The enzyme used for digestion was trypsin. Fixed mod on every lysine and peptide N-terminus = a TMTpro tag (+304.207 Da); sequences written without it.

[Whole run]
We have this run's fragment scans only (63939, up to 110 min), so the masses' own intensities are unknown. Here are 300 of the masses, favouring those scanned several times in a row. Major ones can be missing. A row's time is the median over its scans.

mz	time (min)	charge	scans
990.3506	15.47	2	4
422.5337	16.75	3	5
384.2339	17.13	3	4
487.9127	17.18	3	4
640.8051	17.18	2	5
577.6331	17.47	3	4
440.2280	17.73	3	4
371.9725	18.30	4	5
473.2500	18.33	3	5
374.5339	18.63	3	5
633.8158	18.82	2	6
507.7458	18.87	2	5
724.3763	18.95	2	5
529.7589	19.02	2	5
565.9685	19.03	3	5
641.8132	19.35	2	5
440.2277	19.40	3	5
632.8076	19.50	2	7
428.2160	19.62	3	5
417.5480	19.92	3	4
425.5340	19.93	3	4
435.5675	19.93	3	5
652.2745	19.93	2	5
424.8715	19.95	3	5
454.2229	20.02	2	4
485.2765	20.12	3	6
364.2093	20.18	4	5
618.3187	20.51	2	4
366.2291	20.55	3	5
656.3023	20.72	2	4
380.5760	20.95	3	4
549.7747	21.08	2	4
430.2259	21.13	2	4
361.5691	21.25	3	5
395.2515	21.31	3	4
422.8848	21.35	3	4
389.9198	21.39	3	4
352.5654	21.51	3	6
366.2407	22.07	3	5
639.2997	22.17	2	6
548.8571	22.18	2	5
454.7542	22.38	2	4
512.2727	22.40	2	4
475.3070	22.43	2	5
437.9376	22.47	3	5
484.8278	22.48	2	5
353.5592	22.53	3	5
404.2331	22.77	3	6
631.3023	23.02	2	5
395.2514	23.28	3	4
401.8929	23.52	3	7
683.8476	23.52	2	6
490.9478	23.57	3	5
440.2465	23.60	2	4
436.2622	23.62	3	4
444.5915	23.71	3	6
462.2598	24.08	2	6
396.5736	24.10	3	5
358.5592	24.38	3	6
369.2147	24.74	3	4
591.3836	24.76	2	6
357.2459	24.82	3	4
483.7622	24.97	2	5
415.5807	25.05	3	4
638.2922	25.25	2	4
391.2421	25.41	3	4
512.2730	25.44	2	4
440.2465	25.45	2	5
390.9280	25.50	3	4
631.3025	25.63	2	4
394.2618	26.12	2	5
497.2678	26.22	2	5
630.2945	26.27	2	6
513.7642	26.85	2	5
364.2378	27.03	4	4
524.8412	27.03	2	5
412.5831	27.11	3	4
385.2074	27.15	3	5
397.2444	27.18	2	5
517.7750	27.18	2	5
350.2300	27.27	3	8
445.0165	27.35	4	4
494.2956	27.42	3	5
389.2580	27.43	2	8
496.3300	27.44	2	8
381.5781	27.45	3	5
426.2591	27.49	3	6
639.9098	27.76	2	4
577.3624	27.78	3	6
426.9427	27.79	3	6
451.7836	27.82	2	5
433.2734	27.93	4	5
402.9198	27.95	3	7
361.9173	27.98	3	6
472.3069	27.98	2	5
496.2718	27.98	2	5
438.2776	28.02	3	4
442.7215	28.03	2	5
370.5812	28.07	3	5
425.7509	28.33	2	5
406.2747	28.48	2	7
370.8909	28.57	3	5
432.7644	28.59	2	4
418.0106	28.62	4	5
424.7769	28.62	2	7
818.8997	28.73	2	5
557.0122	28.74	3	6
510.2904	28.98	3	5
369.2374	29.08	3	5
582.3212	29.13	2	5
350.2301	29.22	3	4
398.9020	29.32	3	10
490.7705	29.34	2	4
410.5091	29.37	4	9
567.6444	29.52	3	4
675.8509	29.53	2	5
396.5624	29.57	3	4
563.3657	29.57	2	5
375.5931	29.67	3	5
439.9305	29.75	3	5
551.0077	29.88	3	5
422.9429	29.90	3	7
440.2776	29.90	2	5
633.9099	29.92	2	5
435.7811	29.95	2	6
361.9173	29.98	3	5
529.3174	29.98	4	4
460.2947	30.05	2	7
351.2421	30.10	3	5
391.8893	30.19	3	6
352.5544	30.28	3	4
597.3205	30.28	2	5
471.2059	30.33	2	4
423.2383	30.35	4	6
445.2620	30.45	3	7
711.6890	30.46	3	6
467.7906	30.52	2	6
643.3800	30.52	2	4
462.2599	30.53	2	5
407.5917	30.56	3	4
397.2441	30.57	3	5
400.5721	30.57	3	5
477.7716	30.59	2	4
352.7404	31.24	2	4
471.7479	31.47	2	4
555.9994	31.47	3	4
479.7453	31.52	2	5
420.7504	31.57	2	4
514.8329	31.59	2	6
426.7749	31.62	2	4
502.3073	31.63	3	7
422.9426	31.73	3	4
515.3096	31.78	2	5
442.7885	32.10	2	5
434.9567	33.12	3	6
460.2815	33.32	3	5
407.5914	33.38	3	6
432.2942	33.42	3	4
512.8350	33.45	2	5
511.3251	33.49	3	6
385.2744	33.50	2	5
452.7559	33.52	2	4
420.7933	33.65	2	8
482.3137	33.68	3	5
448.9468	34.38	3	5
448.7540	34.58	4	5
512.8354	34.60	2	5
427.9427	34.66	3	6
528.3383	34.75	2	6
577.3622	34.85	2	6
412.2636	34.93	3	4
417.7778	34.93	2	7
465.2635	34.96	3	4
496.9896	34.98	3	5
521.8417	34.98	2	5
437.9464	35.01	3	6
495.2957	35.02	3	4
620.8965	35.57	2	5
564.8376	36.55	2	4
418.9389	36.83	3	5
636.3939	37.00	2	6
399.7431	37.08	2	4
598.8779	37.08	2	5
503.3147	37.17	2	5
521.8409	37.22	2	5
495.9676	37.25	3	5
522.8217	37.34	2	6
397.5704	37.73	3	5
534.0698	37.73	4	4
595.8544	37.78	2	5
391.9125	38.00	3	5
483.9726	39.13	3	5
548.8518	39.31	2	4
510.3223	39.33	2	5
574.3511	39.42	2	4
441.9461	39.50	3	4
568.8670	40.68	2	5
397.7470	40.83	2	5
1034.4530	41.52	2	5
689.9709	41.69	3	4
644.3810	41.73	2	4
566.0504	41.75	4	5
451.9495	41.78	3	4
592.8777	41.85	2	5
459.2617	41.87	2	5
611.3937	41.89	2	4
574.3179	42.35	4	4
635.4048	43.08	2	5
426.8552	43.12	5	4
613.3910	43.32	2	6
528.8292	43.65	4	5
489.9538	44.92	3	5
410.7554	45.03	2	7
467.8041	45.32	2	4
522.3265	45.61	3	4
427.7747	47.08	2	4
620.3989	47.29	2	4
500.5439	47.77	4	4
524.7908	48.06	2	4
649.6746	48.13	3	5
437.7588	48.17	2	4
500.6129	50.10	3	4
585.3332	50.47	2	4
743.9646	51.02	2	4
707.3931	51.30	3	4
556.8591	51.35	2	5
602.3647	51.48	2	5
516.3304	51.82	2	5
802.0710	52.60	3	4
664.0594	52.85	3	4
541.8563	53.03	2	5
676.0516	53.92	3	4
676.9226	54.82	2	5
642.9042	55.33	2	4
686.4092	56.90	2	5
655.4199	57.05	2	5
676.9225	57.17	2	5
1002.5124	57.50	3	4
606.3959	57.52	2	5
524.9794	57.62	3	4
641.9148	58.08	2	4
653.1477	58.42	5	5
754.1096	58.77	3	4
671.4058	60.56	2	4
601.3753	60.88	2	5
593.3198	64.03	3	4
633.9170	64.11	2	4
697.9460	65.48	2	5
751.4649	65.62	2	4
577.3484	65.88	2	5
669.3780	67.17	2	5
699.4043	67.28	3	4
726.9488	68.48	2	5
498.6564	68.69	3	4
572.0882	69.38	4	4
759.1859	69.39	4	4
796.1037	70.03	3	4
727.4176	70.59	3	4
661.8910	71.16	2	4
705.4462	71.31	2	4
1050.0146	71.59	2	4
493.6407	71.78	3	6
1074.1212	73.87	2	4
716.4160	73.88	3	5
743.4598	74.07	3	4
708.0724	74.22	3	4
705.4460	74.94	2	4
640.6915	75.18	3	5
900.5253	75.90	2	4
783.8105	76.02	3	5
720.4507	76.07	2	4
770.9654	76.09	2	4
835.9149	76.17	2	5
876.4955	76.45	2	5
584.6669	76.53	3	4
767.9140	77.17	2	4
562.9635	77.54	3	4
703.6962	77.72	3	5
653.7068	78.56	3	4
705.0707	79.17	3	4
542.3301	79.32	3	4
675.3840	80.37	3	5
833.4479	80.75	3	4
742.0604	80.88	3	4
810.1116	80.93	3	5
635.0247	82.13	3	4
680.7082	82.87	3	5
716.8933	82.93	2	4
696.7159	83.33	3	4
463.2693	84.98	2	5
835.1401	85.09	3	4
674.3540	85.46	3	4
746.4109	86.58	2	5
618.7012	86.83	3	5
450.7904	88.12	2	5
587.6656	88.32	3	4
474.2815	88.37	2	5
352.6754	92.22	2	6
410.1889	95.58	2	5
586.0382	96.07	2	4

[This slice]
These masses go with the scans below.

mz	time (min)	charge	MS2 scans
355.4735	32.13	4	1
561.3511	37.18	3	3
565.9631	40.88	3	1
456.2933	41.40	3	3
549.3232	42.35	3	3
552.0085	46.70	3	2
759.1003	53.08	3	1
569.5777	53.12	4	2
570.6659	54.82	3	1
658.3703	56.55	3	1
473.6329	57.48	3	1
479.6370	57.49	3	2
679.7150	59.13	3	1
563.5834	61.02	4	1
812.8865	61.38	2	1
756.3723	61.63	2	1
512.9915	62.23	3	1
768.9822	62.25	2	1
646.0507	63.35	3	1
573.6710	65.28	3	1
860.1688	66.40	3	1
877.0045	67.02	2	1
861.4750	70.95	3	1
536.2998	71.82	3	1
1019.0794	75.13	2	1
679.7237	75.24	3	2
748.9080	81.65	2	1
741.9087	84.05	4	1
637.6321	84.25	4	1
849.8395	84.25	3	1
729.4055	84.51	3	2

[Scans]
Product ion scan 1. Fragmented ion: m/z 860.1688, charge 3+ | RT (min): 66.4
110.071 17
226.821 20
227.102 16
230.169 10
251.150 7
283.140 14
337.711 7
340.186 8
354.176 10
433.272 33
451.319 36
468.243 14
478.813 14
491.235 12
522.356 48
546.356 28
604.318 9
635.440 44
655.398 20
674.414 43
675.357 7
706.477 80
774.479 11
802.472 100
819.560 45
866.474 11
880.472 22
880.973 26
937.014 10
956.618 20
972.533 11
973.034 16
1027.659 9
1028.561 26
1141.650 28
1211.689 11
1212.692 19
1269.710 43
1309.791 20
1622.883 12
Peptide: QLQQPEIQPNAAHLALAK (0.99)
Peak labels:
| m/z | ion |
|---|---|
| 110.071 | imm. H |
| 227.102 | int. PE |
| 251.150 | int. HL |
| 283.140 | int. PNA |
| 340.186 | int. PEI |
| 354.176 | int. QQP |
| 433.272 | b_1 |
| 451.319 | y_1 |
| 468.243 | int. QPEI |
| 478.813 | y_6²⁺ |
| 491.235 | int. PNAAH |
| 522.356 | y_2 |
| 546.356 | b_2 |
| 604.318 | int. PNAAHL |
| 635.440 | y_3 |
| 655.398 | y_10²⁺ |
| 674.414 | b_3 |
| 706.477 | y_4 |
| 774.479 | a_4 |
| 802.472 | b_4 |
| 819.560 | y_5 |
| 880.472 | b_13²⁺ |
| 880.973 | b_13²⁺ 13C |
| 937.014 | b_14²⁺ |
| 956.618 | y_6 |
| 972.533 | b_15²⁺ |
| 973.034 | b_15²⁺ 13C |
| 1027.659 | y_7 |
| 1028.561 | b_6 |
| 1141.650 | b_7 |
| 1269.710 | b_8 |
| 1309.791 | y_10 |
| 1622.883 | b_12 |

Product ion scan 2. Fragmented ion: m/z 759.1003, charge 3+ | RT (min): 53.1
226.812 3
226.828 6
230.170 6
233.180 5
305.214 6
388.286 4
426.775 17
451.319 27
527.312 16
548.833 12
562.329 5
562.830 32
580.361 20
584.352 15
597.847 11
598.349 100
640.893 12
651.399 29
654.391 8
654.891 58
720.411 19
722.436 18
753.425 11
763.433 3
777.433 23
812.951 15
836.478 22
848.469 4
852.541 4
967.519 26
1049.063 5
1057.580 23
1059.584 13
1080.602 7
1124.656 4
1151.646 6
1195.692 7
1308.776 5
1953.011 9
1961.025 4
Peptide: KDSNAAIMNAAEK (0.99)
Peak labels:
| m/z | ion |
|---|---|
| 305.214 | intact tag |
| 426.775 | b_2²⁺ |
| 451.319 | y_1 |
| 527.312 | b_4²⁺ |
| 562.830 | b_5²⁺ |
| 580.361 | y_2 |
| 598.349 | b_6²⁺ |
| 651.399 | y_3 |
| 654.891 | b_7²⁺ |
| 720.411 | b_8²⁺ |
| 722.436 | y_4 |
| 753.425 | precursor-NH3³⁺ |
| 777.433 | b_9²⁺ |
| 812.951 | b_10²⁺ |
| 836.478 | y_5 |
| 848.469 | b_11²⁺ |
| 852.541 | b_2 |
| 967.519 | y_6 |
| 1080.602 | y_7 |
| 1124.656 | b_5 |
| 1151.646 | y_8 |
| 1195.692 | b_6 |
| 1308.776 | b_7 |

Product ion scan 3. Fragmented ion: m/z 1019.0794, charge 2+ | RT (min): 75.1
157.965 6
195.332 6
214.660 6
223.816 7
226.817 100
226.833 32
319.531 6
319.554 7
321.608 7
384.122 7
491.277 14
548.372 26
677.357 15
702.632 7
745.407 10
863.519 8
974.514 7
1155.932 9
Peptide: ADWPTVTVVSEPK (0.90)
Peak labels:
| m/z | ion |
|---|---|
| 491.277 | b_2 |
| 548.372 | y_2 |
| 677.357 | b_3 |
| 863.519 | y_5 |
| 974.514 | b_6 |

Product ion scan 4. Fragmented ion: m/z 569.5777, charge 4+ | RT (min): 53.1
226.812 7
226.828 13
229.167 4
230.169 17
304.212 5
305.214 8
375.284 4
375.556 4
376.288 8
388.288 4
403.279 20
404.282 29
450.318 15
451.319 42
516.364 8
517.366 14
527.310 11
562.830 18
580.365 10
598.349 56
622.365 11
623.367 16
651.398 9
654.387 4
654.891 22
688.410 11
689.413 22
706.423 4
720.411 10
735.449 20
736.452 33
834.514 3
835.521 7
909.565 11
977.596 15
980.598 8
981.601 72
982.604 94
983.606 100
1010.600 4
The same neutral mass as scan 2, at another charge and at about the same time. Shared peaks include scan 2's b_4²⁺, b_5²⁺, b_6²⁺, b_7²⁺, b_8²⁺, y_1, y_2 and y_3.
Peptide: KDSNAAIMNAAEK (0.99)
Peak labels:
| m/z | ion |
|---|---|
| 305.214 | intact tag |
| 451.319 | y_1 |
| 527.310 | b_4²⁺ |
| 562.830 | b_5²⁺ |
| 580.365 | y_2 |
| 598.349 | b_6²⁺ |
| 651.398 | y_3 |
| 654.891 | b_7²⁺ |
| 720.411 | b_8²⁺ |
| 835.521 | b_2-NH3 |

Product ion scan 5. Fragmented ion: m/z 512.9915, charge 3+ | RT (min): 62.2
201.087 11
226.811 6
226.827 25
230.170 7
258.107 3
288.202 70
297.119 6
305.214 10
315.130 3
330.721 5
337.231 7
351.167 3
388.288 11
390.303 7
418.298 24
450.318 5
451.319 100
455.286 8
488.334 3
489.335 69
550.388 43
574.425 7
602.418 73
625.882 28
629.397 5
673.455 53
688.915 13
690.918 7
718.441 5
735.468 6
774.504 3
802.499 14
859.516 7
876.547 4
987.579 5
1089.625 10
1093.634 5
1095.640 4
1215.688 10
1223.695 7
Peptide: IAIAEGQVK (0.99)
Peak labels:
| m/z | ion |
|---|---|
| 201.087 | int. AE |
| 258.107 | int. AEG |
| 297.119 | int. EGQ-H2O |
| 305.214 | intact tag |
| 315.130 | int. EGQ |
| 390.303 | a_1 |
| 418.298 | b_1 |
| 451.319 | y_1 |
| 489.335 | b_2 |
| 550.388 | y_2 |
| 574.425 | a_3 |
| 602.418 | b_3 |
| 673.455 | b_4 |
| 718.441 | y_4-NH3 |
| 735.468 | y_4 |
| 774.504 | a_5 |
| 802.499 | b_5 |
| 859.516 | b_6 |
| 987.579 | b_7 |

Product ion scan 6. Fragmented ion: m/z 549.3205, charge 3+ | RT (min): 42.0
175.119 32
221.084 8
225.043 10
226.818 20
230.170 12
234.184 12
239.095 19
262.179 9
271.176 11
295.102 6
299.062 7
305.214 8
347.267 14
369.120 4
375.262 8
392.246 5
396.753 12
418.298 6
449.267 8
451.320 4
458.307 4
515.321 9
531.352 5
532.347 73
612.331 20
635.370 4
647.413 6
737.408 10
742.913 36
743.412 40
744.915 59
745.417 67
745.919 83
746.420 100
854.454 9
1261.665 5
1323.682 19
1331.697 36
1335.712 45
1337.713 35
Peptide: SGYLEQGKR (0.90)
Peak labels:
| m/z | ion |
|---|---|
| 175.119 | y_1 |
| 305.214 | intact tag |
| 392.246 | b_1 |
| 396.753 | y_4²⁺ |
| 449.267 | b_2 |
| 612.331 | b_3 |
| 647.413 | y_3-NH3 |
| 854.454 | b_5 |

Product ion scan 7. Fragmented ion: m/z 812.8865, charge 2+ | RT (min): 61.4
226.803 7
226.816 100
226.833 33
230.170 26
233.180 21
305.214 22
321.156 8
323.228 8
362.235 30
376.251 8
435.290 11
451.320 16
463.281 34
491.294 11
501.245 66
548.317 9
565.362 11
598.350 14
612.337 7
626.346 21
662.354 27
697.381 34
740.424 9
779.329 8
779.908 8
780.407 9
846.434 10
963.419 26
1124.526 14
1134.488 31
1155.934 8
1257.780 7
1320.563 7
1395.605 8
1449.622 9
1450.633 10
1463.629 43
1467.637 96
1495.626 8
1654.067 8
Peptide: WGNPSYDYYR (0.99)
Peak labels:
| m/z | ion |
|---|---|
| 305.214 | intact tag |
| 321.156 | y_2-NH3 |
| 491.294 | b_1 |
| 501.245 | y_3 |
| 548.317 | b_2 |
| 662.354 | b_3 |
| 779.329 | y_5 |
| 846.434 | b_5 |
| 963.419 | y_7 |
| 1124.526 | b_7 |
| 1134.488 | y_9 |
| 1450.633 | b_9 |

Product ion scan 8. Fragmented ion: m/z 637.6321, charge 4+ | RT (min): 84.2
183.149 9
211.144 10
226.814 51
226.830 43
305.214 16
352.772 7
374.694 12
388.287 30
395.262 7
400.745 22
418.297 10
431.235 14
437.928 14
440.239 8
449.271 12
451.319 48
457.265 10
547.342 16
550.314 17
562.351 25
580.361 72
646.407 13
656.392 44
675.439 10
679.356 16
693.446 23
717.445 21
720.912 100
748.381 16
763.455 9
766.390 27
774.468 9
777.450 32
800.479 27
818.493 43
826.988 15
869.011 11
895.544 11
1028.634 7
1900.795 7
Peptide: SSAESLKEIVTTIEK (0.99)
Peak labels:
| m/z | ion |
|---|---|
| 305.214 | intact tag |
| 451.319 | y_1 |
| 550.314 | b_3 |
| 562.351 | y_2-H2O |
| 580.361 | y_2 |
| 656.392 | b_7²⁺ |
| 675.439 | y_3-H2O |
| 679.356 | b_4 |
| 693.446 | y_3 |
| 720.912 | b_8²⁺ |
| 748.381 | b_5-H2O |
| 766.390 | b_5 |
| 777.450 | b_9²⁺ |
| 826.988 | b_10²⁺ |
| 895.544 | y_5 |

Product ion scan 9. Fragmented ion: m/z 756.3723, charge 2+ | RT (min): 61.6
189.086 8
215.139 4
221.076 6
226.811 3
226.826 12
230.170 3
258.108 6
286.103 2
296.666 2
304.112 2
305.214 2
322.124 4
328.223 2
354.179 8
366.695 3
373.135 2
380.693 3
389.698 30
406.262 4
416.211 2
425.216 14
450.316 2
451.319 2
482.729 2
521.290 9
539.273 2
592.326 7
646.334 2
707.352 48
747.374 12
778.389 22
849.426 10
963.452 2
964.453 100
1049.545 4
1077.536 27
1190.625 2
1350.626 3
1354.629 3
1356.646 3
Peptide: TDADAADLITSD (0.99)
Peak labels:
| m/z | ion |
|---|---|
| 189.086 | int. TS |
| 215.139 | int. IT |
| 221.076 | y_2 |
| 258.108 | int. ADA |
| 304.112 | y_3-H2O |
| 305.214 | intact tag |
| 322.124 | y_3 |
| 328.223 | int. LIT |
| 373.135 | int. DADA |
| 406.262 | b_1 |
| 521.290 | b_2 |
| 592.326 | b_3 |
| 707.352 | b_4 |
| 747.374 | precursor-H2O²⁺ |
| 778.389 | b_5 |
| 849.426 | b_6 |
| 964.453 | b_7 |
| 1049.545 | a_8 |
| 1077.536 | b_8 |
| 1190.625 | b_9 |

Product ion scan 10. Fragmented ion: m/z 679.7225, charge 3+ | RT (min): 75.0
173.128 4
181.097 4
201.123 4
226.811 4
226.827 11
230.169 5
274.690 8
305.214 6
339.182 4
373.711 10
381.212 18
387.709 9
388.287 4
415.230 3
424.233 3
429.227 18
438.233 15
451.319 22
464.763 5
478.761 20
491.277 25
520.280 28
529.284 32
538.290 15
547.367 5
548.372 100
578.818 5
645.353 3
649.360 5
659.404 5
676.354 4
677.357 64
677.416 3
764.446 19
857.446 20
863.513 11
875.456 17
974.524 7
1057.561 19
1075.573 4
Same neutral mass as scan 3, in a different charge state and at about the same time. Recurring here: scan 3's b_2, b_3, b_6, y_2 and y_5.
Peptide: ADWPTVTVVSEPK (0.99)
Peak labels:
| m/z | ion |
|---|---|
| 173.128 | int. TV-CO |
| 201.123 | int. TV |
| 274.690 | y_2²⁺ |
| 305.214 | intact tag |
| 451.319 | y_1 |
| 491.277 | b_2 |
| 548.372 | y_2 |
| 649.360 | a_3 |
| 659.404 | y_3-H2O |
| 677.357 | b_3 |
| 677.416 | y_3 |
| 764.446 | y_4 |
| 857.446 | b_5-H2O |
| 863.513 | y_5 |
| 875.456 | b_5 |
| 974.524 | b_6 |
| 1057.561 | b_7-H2O |
| 1075.573 | b_7 |

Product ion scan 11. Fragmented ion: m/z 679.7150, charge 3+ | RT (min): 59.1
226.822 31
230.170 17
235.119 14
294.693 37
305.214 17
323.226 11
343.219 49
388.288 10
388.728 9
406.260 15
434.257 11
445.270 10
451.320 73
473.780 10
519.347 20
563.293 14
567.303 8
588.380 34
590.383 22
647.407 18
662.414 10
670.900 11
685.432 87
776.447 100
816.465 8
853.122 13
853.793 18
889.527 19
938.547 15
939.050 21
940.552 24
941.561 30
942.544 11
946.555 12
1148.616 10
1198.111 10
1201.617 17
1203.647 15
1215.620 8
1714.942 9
Peptide: TIAGEIGSSTMPHK (0.99)
Peak labels:
| m/z | ion |
|---|---|
| 235.119 | int. PH |
| 294.693 | y_2²⁺ |
| 305.214 | intact tag |
| 343.219 | y_3²⁺ |
| 406.260 | b_1 |
| 451.320 | y_1 |
| 519.347 | b_2 |
| 588.380 | y_2 |
| 590.383 | b_3 |
| 647.407 | b_4 |
| 685.432 | y_3 |
| 776.447 | b_5 |
| 816.465 | y_4 |
| 889.527 | b_6 |
| 946.555 | b_7 |
| 1148.616 | y_8 |
| 1203.647 | b_10-H2O |

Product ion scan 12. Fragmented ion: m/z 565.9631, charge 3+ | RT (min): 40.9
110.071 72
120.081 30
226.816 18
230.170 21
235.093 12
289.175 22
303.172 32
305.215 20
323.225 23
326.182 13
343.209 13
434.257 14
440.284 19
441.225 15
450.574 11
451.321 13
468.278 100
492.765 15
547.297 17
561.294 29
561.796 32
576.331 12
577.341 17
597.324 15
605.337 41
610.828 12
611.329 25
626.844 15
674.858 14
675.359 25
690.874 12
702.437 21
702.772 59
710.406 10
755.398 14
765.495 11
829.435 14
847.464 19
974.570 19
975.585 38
Peptide: YELHHHVQITD (0.99)
Peak labels:
| m/z | ion |
|---|---|
| 110.071 | imm. H |
| 235.093 | y_2 |
| 305.215 | intact tag |
| 440.284 | a_1 |
| 468.278 | b_1 |
| 492.765 | b_5²⁺ |
| 561.294 | b_6²⁺ |
| 561.796 | b_6²⁺ 13C |
| 597.324 | b_2 |
| 610.828 | b_7²⁺ |
| 674.858 | b_8²⁺ |
| 710.406 | b_3 |
| 847.464 | b_4 |

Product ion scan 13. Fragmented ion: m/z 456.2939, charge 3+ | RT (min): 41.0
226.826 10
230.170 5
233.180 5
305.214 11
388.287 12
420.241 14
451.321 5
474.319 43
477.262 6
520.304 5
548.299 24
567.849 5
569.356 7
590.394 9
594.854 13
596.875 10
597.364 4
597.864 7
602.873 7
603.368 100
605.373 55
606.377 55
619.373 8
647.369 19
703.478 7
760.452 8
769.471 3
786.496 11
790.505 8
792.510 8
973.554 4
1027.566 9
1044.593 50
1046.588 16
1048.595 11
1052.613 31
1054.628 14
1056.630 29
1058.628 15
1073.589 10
Peptide: DGAVLKR (0.95)
Peak labels:
| m/z | ion |
|---|---|
| 305.214 | intact tag |
| 420.241 | b_1 |
| 474.319 | y_6²⁺ |
| 477.262 | b_2 |
| 520.304 | a_3 |
| 548.299 | b_3 |
| 590.394 | y_2-NH3 |
| 596.875 | b_6²⁺ |
| 619.373 | a_4 |
| 647.369 | b_4 |
| 703.478 | y_3-NH3 |
| 760.452 | b_5 |

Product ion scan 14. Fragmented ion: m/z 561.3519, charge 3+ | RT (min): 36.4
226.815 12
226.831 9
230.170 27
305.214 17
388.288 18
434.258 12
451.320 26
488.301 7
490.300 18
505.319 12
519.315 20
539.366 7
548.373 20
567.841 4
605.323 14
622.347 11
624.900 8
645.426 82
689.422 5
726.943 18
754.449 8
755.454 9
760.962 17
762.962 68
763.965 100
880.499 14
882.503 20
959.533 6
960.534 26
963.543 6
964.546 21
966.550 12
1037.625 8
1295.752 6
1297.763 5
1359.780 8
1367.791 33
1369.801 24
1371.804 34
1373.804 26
Peptide: EGNKPPK (0.99)
Peak labels:
| m/z | ion |
|---|---|
| 305.214 | intact tag |
| 434.258 | b_1 |
| 451.320 | y_1 |
| 519.315 | b_4²⁺ |
| 539.366 | y_4²⁺ |
| 548.373 | y_2 |
| 567.841 | b_5²⁺ |
| 605.323 | b_3 |
| 624.900 | y_6²⁺ |
| 645.426 | y_3 |
| 1037.625 | b_4 |

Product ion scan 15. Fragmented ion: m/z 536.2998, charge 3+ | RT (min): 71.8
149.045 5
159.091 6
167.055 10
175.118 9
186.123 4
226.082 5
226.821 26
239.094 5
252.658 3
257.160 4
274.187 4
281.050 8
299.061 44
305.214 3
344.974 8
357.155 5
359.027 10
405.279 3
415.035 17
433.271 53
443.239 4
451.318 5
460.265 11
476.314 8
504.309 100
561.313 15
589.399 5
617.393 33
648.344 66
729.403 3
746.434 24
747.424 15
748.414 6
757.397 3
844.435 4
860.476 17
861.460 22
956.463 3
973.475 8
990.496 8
Peptide: QALENVSTWVR (0.99)
Peak labels:
| m/z | ion |
|---|---|
| 159.091 | imm. W |
| 175.118 | y_1 |
| 257.160 | y_2-NH3 |
| 274.187 | y_2 |
| 305.214 | intact tag |
| 405.279 | a_1 |
| 433.271 | b_1 |
| 443.239 | y_3-NH3 |
| 460.265 | y_3 |
| 476.314 | a_2 |
| 504.309 | b_2 |
| 561.313 | y_4 |
| 589.399 | a_3 |
| 617.393 | b_3 |
| 648.344 | y_5 |
| 729.403 | b_4-NH3 |
| 746.434 | b_4 |
| 844.435 | y_7-NH3 |
| 860.476 | b_5 |
| 861.460 | y_7 |
| 973.475 | y_8-NH3 |
| 990.496 | y_8 |

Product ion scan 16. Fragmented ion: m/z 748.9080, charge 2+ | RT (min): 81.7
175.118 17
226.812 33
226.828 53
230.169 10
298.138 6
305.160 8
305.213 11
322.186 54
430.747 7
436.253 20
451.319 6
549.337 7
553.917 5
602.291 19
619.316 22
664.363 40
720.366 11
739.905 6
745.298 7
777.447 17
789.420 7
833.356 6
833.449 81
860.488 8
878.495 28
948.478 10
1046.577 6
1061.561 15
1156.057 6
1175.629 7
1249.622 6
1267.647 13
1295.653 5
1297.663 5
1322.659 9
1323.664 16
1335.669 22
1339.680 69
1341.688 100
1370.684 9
Peptide: MLDLTPAEFR (0.99)
Peak labels:
| m/z | ion |
|---|---|
| 175.118 | y_1 |
| 298.138 | int. PAE |
| 305.160 | y_2-NH3 |
| 305.213 | intact tag |
| 322.186 | y_2 |
| 436.253 | b_1 |
| 549.337 | b_2 |
| 602.291 | y_5-NH3 |
| 619.316 | y_5 |
| 664.363 | b_3 |
| 720.366 | y_6 |
| 739.905 | precursor-H2O²⁺ |
| 777.447 | b_4 |
| 833.449 | y_7 |
| 860.488 | b_5-H2O |
| 878.495 | b_5 |
| 948.478 | y_8 |
| 1046.577 | b_7 |
| 1061.561 | y_9 |
| 1175.629 | b_8 |

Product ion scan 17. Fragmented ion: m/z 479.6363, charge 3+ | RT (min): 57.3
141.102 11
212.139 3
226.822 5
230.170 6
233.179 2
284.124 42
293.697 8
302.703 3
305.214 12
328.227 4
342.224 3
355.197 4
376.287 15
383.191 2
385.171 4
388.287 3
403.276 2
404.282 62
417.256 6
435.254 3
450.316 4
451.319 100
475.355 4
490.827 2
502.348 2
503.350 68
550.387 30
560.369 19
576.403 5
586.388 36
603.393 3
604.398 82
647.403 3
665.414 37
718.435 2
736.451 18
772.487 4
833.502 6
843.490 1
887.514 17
Peptide: VVTPADVK (0.99)
Peak labels:
| m/z | ion |
|---|---|
| 284.124 | int. PAD |
| 305.214 | intact tag |
| 376.287 | a_1 |
| 383.191 | int. PADV |
| 385.171 | int. TPAD |
| 404.282 | b_1 |
| 417.256 | y_5²⁺ |
| 451.319 | y_1 |
| 475.355 | a_2 |
| 503.350 | b_2 |
| 550.387 | y_2 |
| 576.403 | a_3 |
| 586.388 | b_3-H2O |
| 604.398 | b_3 |
| 647.403 | y_3-H2O |
| 665.414 | y_3 |
| 718.435 | y_4-H2O |
| 736.451 | y_4 |
| 772.487 | b_5 |
| 833.502 | y_5 |
| 887.514 | b_6 |

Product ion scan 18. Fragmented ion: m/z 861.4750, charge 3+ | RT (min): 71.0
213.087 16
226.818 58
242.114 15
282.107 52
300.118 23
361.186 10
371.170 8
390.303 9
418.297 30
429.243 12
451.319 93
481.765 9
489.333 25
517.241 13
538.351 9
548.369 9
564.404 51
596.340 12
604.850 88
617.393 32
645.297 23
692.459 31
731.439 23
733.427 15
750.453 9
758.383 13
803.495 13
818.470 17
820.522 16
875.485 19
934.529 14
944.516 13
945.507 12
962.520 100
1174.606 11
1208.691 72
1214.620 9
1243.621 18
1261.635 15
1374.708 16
Peptide: LAQNSGSPDSIPGSFQQIK (0.99)
Peak labels:
| m/z | ion |
|---|---|
| 213.087 | int. PD |
| 242.114 | int. GSP |
| 282.107 | int. SPD-H2O |
| 300.118 | int. SPD |
| 390.303 | a_1 |
| 418.297 | b_1 |
| 451.319 | y_1 |
| 489.333 | b_2 |
| 517.241 | int. PGSFQ |
| 564.404 | y_2 |
| 596.340 | y_8-NH3²⁺ |
| 604.850 | y_8²⁺ |
| 617.393 | b_3 |
| 645.297 | int. PGSFQQ |
| 692.459 | y_3 |
| 731.439 | b_4 |
| 803.495 | y_4-NH3 |
| 818.470 | b_5 |
| 820.522 | y_4 |
| 875.485 | b_6 |
| 934.529 | a_7 |
| 944.516 | b_7-H2O |
| 945.507 | b_7-NH3 |
| 962.520 | b_7 |
| 1174.606 | b_9 |
| 1208.691 | y_8 |
| 1243.621 | b_10-H2O |
| 1261.635 | b_10 |
| 1374.708 | b_11 |

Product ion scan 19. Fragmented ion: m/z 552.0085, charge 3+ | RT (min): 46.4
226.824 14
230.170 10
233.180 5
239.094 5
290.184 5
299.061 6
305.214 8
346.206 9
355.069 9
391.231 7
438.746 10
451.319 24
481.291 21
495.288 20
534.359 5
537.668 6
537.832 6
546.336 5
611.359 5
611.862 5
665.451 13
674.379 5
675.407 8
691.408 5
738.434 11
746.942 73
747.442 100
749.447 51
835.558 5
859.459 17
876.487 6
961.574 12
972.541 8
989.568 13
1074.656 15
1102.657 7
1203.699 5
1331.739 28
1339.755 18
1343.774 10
Peptide: RTEQGLITK (0.99)
Peak labels:
| m/z | ion |
|---|---|
| 305.214 | intact tag |
| 346.206 | b_3²⁺ |
| 438.746 | b_5²⁺ |
| 451.319 | y_1 |
| 495.288 | b_6²⁺ |
| 534.359 | y_2-H2O |
| 537.832 | y_7-H2O²⁺ |
| 546.336 | precursor-NH3³⁺ |
| 665.451 | y_3 |
| 674.379 | b_3-NH3 |
| 691.408 | b_3 |
| 835.558 | y_5 |
| 859.459 | b_5-NH3 |
| 876.487 | b_5 |
| 961.574 | a_6 |
| 972.541 | b_6-NH3 |
| 989.568 | b_6 |
| 1074.656 | y_7-H2O |
| 1102.657 | b_7 |
| 1203.699 | b_8 |

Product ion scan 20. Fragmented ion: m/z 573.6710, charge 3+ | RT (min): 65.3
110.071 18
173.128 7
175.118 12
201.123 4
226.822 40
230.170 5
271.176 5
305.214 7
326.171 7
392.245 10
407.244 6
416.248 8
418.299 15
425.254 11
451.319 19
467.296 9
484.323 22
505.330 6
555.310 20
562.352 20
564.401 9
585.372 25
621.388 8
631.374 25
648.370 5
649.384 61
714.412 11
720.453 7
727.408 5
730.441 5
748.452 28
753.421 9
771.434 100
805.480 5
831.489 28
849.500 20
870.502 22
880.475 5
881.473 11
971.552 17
Peptide: LSGSVTVGETPVIR (0.99)
Peak labels:
| m/z | ion |
|---|---|
| 173.128 | int. VT-CO |
| 175.118 | y_1 |
| 201.123 | int. VT |
| 271.176 | y_2-NH3 |
| 305.214 | intact tag |
| 418.299 | b_1 |
| 467.296 | y_4-NH3 |
| 484.323 | y_4 |
| 505.330 | b_2 |
| 562.352 | b_3 |
| 585.372 | y_5 |
| 621.388 | a_4 |
| 631.374 | b_4-H2O |
| 649.384 | b_4 |
| 714.412 | y_6 |
| 720.453 | a_5 |
| 730.441 | b_5-H2O |
| 748.452 | b_5 |
| 753.421 | y_7-H2O |
| 771.434 | y_7 |
| 831.489 | b_6-H2O |
| 849.500 | b_6 |
| 870.502 | y_8 |
| 971.552 | y_9 |

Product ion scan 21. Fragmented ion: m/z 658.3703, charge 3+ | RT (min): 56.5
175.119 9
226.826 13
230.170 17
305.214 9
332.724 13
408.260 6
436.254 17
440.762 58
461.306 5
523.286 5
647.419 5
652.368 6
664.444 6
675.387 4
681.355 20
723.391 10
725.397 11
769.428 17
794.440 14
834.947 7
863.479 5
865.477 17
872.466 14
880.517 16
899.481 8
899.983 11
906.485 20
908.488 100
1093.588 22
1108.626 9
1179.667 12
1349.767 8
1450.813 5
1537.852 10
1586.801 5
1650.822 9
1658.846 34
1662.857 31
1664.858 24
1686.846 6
Peptide: MSTGLALDSEGKR (0.99)
Peak labels:
| m/z | ion |
|---|---|
| 175.119 | y_1 |
| 305.214 | intact tag |
| 332.724 | y_3²⁺ |
| 408.260 | a_1 |
| 436.254 | b_1 |
| 440.762 | y_5²⁺ |
| 523.286 | b_2 |
| 647.419 | y_3-NH3 |
| 652.368 | precursor-H2O³⁺ |
| 664.444 | y_3 |
| 675.387 | y_10²⁺ |
| 681.355 | b_4 |
| 769.428 | y_12²⁺ |
| 794.440 | b_5 |
| 865.477 | b_6 |
| 880.517 | y_5 |
| 1093.588 | b_8 |
| 1108.626 | y_7 |
| 1179.667 | y_8 |
| 1349.767 | y_10 |
| 1450.813 | y_11 |
| 1537.852 | y_12 |

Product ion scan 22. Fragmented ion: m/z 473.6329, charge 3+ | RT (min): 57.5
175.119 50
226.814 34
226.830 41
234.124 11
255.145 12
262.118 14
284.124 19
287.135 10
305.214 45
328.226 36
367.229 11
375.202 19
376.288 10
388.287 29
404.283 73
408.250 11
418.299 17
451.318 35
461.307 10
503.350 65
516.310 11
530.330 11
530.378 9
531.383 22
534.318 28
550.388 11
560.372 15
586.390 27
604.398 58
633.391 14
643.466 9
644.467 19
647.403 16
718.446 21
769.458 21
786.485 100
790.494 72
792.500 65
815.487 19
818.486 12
Relative to scan 17, the neutral mass is about 18.01 Da lighter. The peaks in common include scan 17's b_1, b_2, b_3, y_1 and y_2. Shifted by that mass, divided by the ion's charge: that scan's y_3 to 647.403, y_4 to 718.446, y_5 to 815.487, y_5²⁺ to 408.250.
Peptide: VVTPAD[Dehydrated]VK (0.90)
Peak labels:
| m/z | ion |
|---|---|
| 305.214 | intact tag |
| 376.288 | a_1 |
| 404.283 | b_1 |
| 408.250 | y_5²⁺ |
| 451.318 | y_1 |
| 503.350 | b_2 |
| 550.388 | y_2 |
| 586.390 | b_3-H2O |
| 604.398 | b_3 |
| 647.403 | y_3 |
| 718.446 | y_4 |
| 815.487 | y_5 |

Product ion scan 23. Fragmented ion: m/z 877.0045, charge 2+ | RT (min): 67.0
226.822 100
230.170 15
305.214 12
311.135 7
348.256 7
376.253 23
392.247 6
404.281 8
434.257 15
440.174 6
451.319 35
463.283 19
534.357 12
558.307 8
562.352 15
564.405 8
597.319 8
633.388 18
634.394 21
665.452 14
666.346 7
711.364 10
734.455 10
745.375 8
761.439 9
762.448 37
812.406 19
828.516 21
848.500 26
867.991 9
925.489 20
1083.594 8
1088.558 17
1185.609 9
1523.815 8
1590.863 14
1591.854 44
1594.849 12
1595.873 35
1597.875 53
Peptide: EYNTIYTIK (0.99)
Peak labels:
| m/z | ion |
|---|---|
| 305.214 | intact tag |
| 434.257 | b_1 |
| 451.319 | y_1 |
| 564.405 | y_2 |
| 597.319 | b_2 |
| 665.452 | y_3 |
| 711.364 | b_3 |
| 812.406 | b_4 |
| 828.516 | y_4 |
| 867.991 | precursor-H2O²⁺ |
| 925.489 | b_5 |
| 1088.558 | b_6 |

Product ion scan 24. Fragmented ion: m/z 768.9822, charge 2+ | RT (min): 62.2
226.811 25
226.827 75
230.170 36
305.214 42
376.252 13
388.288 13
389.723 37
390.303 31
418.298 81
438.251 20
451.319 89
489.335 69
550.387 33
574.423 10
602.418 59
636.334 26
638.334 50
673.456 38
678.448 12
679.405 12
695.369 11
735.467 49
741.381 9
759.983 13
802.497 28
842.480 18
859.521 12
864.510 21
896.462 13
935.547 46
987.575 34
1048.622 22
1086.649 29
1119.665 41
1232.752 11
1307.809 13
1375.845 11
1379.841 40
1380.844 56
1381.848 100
The same neutral mass as scan 5, at another charge and at about the same time. The peaks in common include that scan's b_3, b_4, b_5, b_6, b_7, y_1, y_2 and y_4.
Peptide: IAIAEGQVK (0.99)
Peak labels:
| m/z | ion |
|---|---|
| 305.214 | intact tag |
| 390.303 | a_1 |
| 418.298 | b_1 |
| 451.319 | y_1 |
| 489.335 | b_2 |
| 550.387 | y_2 |
| 574.423 | a_3 |
| 602.418 | b_3 |
| 673.456 | b_4 |
| 678.448 | y_3 |
| 735.467 | y_4 |
| 759.983 | precursor-H2O²⁺ |
| 802.497 | b_5 |
| 859.521 | b_6 |
| 864.510 | y_5 |
| 935.547 | y_6 |
| 987.575 | b_7 |
| 1048.622 | y_7 |
| 1086.649 | b_8 |
| 1119.665 | y_8 |

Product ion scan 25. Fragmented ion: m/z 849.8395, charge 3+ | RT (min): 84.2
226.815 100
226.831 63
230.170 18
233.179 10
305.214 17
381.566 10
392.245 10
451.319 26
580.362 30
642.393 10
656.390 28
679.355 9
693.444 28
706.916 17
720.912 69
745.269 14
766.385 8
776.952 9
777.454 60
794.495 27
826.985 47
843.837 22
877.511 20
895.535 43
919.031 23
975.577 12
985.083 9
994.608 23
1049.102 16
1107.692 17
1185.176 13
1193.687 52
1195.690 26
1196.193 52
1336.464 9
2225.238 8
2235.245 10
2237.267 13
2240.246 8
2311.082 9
Same neutral mass as scan 8, at another charge and at about the same time. Recurring here: scan 8's b_7²⁺, b_8²⁺, b_9²⁺, b_10²⁺, y_1, y_2, y_3 and y_5.
Peptide: SSAESLKEIVTTIEK (0.99)
Peak labels:
| m/z | ion |
|---|---|
| 305.214 | intact tag |
| 392.245 | b_1 |
| 451.319 | y_1 |
| 580.362 | y_2 |
| 656.390 | b_7²⁺ |
| 679.355 | b_4 |
| 693.444 | y_3 |
| 720.912 | b_8²⁺ |
| 766.385 | b_5 |
| 777.454 | b_9²⁺ |
| 794.495 | y_4 |
| 826.985 | b_10²⁺ |
| 843.837 | precursor-H2O³⁺ |
| 877.511 | b_11²⁺ |
| 895.535 | y_5 |
| 919.031 | b_12-H2O²⁺ |
| 975.577 | b_13-H2O²⁺ |
| 994.608 | y_6 |
| 1049.102 | b_14²⁺ |
| 1107.692 | y_7 |

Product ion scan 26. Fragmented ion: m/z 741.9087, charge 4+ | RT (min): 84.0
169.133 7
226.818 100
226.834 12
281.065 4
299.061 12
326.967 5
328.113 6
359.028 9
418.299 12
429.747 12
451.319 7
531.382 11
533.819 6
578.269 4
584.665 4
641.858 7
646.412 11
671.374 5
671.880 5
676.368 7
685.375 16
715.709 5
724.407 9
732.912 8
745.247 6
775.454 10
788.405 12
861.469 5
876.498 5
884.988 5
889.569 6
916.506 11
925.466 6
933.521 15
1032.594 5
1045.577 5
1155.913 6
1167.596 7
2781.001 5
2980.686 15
Peptide: LIDETGVTPVINQIELHPLM[Oxidation]QQR (0.99)
Peak labels:
| m/z | ion |
|---|---|
| 418.299 | b_1 |
| 531.382 | b_2 |
| 578.269 | y_4 |
| 646.412 | b_3 |
| 724.407 | y_6-CH4SO |
| 775.454 | b_4 |
| 788.405 | y_6 |
| 861.469 | y_7-CH4SO |
| 876.498 | b_5 |
| 916.506 | y_15²⁺ |
| 925.466 | y_7 |
| 933.521 | b_6 |
| 1032.594 | b_7 |
| 1167.596 | y_9 |

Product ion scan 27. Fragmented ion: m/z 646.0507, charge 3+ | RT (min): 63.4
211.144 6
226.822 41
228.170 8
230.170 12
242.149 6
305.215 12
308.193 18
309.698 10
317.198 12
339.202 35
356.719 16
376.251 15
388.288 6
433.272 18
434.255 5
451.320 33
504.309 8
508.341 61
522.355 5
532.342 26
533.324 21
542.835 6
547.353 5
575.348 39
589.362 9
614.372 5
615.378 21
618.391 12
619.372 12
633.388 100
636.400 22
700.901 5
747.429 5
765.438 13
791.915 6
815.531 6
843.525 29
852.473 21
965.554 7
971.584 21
Peptide: QVTPLQLSEQGK (0.99)
Peak labels:
| m/z | ion |
|---|---|
| 211.144 | int. PL |
| 242.149 | int. LQ |
| 305.215 | intact tag |
| 339.202 | int. PLQ |
| 433.272 | b_1 |
| 451.320 | y_1 |
| 508.341 | y_2 |
| 532.342 | b_2 |
| 615.378 | b_3-H2O |
| 618.391 | y_3-H2O |
| 619.372 | y_3-NH3 |
| 633.388 | b_3 |
| 636.400 | y_3 |
| 747.429 | y_4-H2O |
| 765.438 | y_4 |
| 815.531 | a_5 |
| 843.525 | b_5 |
| 852.473 | y_5 |
| 965.554 | y_6 |
| 971.584 | b_6 |

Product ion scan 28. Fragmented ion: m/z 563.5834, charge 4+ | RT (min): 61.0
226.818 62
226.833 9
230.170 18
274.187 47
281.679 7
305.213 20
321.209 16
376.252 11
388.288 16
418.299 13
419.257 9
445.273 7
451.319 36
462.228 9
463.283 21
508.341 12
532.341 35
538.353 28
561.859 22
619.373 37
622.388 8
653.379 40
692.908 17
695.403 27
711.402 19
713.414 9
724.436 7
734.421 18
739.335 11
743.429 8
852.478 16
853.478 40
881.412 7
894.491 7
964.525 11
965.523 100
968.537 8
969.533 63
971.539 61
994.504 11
Peptide: ASVQKDFTIDSK (0.99)
Peak labels:
| m/z | ion |
|---|---|
| 305.213 | intact tag |
| 376.252 | b_1 |
| 445.273 | b_2-H2O |
| 451.319 | y_1 |
| 463.283 | b_2 |
| 538.353 | y_2 |
| 561.859 | b_5²⁺ |
| 619.373 | b_6²⁺ |
| 653.379 | y_3 |
| 692.908 | b_7²⁺ |
| 695.403 | int. KDF |
| 734.421 | b_8-H2O²⁺ |
| 743.429 | b_8²⁺ |

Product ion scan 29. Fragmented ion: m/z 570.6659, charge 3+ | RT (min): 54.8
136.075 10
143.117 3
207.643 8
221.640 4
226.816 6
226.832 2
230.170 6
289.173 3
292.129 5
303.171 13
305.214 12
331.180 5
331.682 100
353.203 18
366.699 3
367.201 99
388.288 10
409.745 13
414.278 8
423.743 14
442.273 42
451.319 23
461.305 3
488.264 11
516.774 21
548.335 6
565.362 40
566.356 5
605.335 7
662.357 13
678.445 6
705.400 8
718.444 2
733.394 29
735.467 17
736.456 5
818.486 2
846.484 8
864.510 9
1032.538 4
Peptide: HYGALQ[Deamidated]GLNK (0.99)
Peak labels:
| m/z | ion |
|---|---|
| 136.075 | imm. Y |
| 221.640 | b_1²⁺ |
| 292.129 | int. YGA |
| 303.171 | b_2²⁺ |
| 305.214 | intact tag |
| 331.682 | b_3²⁺ |
| 367.201 | b_4²⁺ |
| 414.278 | a_1 |
| 423.743 | b_5²⁺ |
| 442.273 | b_1 |
| 451.319 | y_1 |
| 488.264 | b_6²⁺ |
| 516.774 | b_7²⁺ |
| 548.335 | y_2-NH3 |
| 565.362 | y_2 |
| 605.335 | b_2 |
| 662.357 | b_3 |
| 678.445 | y_3 |
| 705.400 | a_4 |
| 718.444 | y_4-NH3 |
| 733.394 | b_4 |
| 735.467 | y_4 |
| 818.486 | a_5 |
| 846.484 | b_5 |
| 864.510 | y_5 |
| 1032.538 | b_7 |

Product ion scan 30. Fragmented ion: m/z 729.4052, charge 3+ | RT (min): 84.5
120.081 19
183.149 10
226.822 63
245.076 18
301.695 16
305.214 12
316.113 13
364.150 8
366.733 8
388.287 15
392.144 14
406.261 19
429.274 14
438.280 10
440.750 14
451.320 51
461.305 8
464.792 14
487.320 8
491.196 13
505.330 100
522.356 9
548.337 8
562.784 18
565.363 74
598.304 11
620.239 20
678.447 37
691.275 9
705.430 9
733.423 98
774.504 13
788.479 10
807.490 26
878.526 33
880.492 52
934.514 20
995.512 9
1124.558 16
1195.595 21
Peptide: TVPMFN[Deamidated]EALAELNK (0.99)
Peak labels:
| m/z | ion |
|---|---|
| 120.081 | imm. F |
| 245.076 | int. N[Deamidated]E |
| 305.214 | intact tag |
| 316.113 | int. N[Deamidated]EA |
| 392.144 | int. FN[Deamidated]E |
| 406.261 | b_1 |
| 451.320 | y_1 |
| 487.320 | b_2-H2O |
| 491.196 | int. PMFN[Deamidated] |
| 505.330 | b_2 |
| 548.337 | y_2-NH3 |
| 565.363 | y_2 |
| 620.239 | int. PMFN[Deamidated]E |
| 678.447 | y_3 |
| 691.275 | int. PMFN[Deamidated]EA |
| 705.430 | a_4 |
| 733.423 | b_4 |
| 807.490 | y_4 |
| 878.526 | y_5 |
| 880.492 | b_5 |
| 995.512 | b_6 |
| 1124.558 | b_7 |
| 1195.595 | b_8 |

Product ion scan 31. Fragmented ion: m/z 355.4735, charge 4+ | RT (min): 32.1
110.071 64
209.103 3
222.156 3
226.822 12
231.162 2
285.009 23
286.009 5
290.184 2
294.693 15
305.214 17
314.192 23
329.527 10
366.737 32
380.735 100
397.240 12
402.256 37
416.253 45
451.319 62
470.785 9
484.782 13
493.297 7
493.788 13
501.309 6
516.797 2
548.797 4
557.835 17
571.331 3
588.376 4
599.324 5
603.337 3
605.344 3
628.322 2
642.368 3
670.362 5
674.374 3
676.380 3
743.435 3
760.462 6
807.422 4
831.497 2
Peptide: RGLEAHK (0.98)
Peak labels:
| m/z | ion |
|---|---|
| 110.071 | imm. H |
| 209.103 | int. AH |
| 231.162 | b_1²⁺ |
| 294.693 | y_2²⁺ |
| 305.214 | intact tag |
| 380.735 | b_4²⁺ |
| 416.253 | b_5²⁺ |
| 451.319 | y_1 |
| 484.782 | b_6²⁺ |
| 501.309 | b_2-NH3 |
| 588.376 | y_2 |
| 743.435 | b_4-NH3 |
| 760.462 | b_4 |
| 831.497 | b_5 |

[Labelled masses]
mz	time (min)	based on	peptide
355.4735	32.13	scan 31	RGLEAHK
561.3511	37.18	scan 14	EGNKPPK
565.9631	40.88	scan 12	YELHHHVQITD
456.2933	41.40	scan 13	DGAVLKR
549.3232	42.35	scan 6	SGYLEQGKR
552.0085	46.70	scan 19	RTEQGLITK
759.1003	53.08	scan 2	KDSNAAIMNAAEK
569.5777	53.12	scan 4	KDSNAAIMNAAEK
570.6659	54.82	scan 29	HYGALQ[Deamidated]GLNK
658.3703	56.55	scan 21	MSTGLALDSEGKR
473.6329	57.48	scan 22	VVTPAD[Dehydrated]VK
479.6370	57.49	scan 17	VVTPADVK
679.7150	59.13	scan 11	TIAGEIGSSTMPHK
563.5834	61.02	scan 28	ASVQKDFTIDSK
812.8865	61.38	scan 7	WGNPSYDYYR
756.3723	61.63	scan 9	TDADAADLITSD
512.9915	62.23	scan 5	IAIAEGQVK
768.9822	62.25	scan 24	IAIAEGQVK
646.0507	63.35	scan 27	QVTPLQLSEQGK
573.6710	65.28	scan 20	LSGSVTVGETPVIR
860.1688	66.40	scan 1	QLQQPEIQPNAAHLALAK
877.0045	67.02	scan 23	EYNTIYTIK
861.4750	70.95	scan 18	LAQNSGSPDSIPGSFQQIK
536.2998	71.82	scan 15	QALENVSTWVR
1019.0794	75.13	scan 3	ADWPTVTVVSEPK
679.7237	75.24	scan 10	ADWPTVTVVSEPK
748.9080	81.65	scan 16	MLDLTPAEFR
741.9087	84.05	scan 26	LIDETGVTPVINQIELHPLM[Oxidation]QQR
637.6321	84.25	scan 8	SSAESLKEIVTTIEK
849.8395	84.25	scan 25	SSAESLKEIVTTIEK
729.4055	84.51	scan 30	TVPMFN[Deamidated]EALAELNK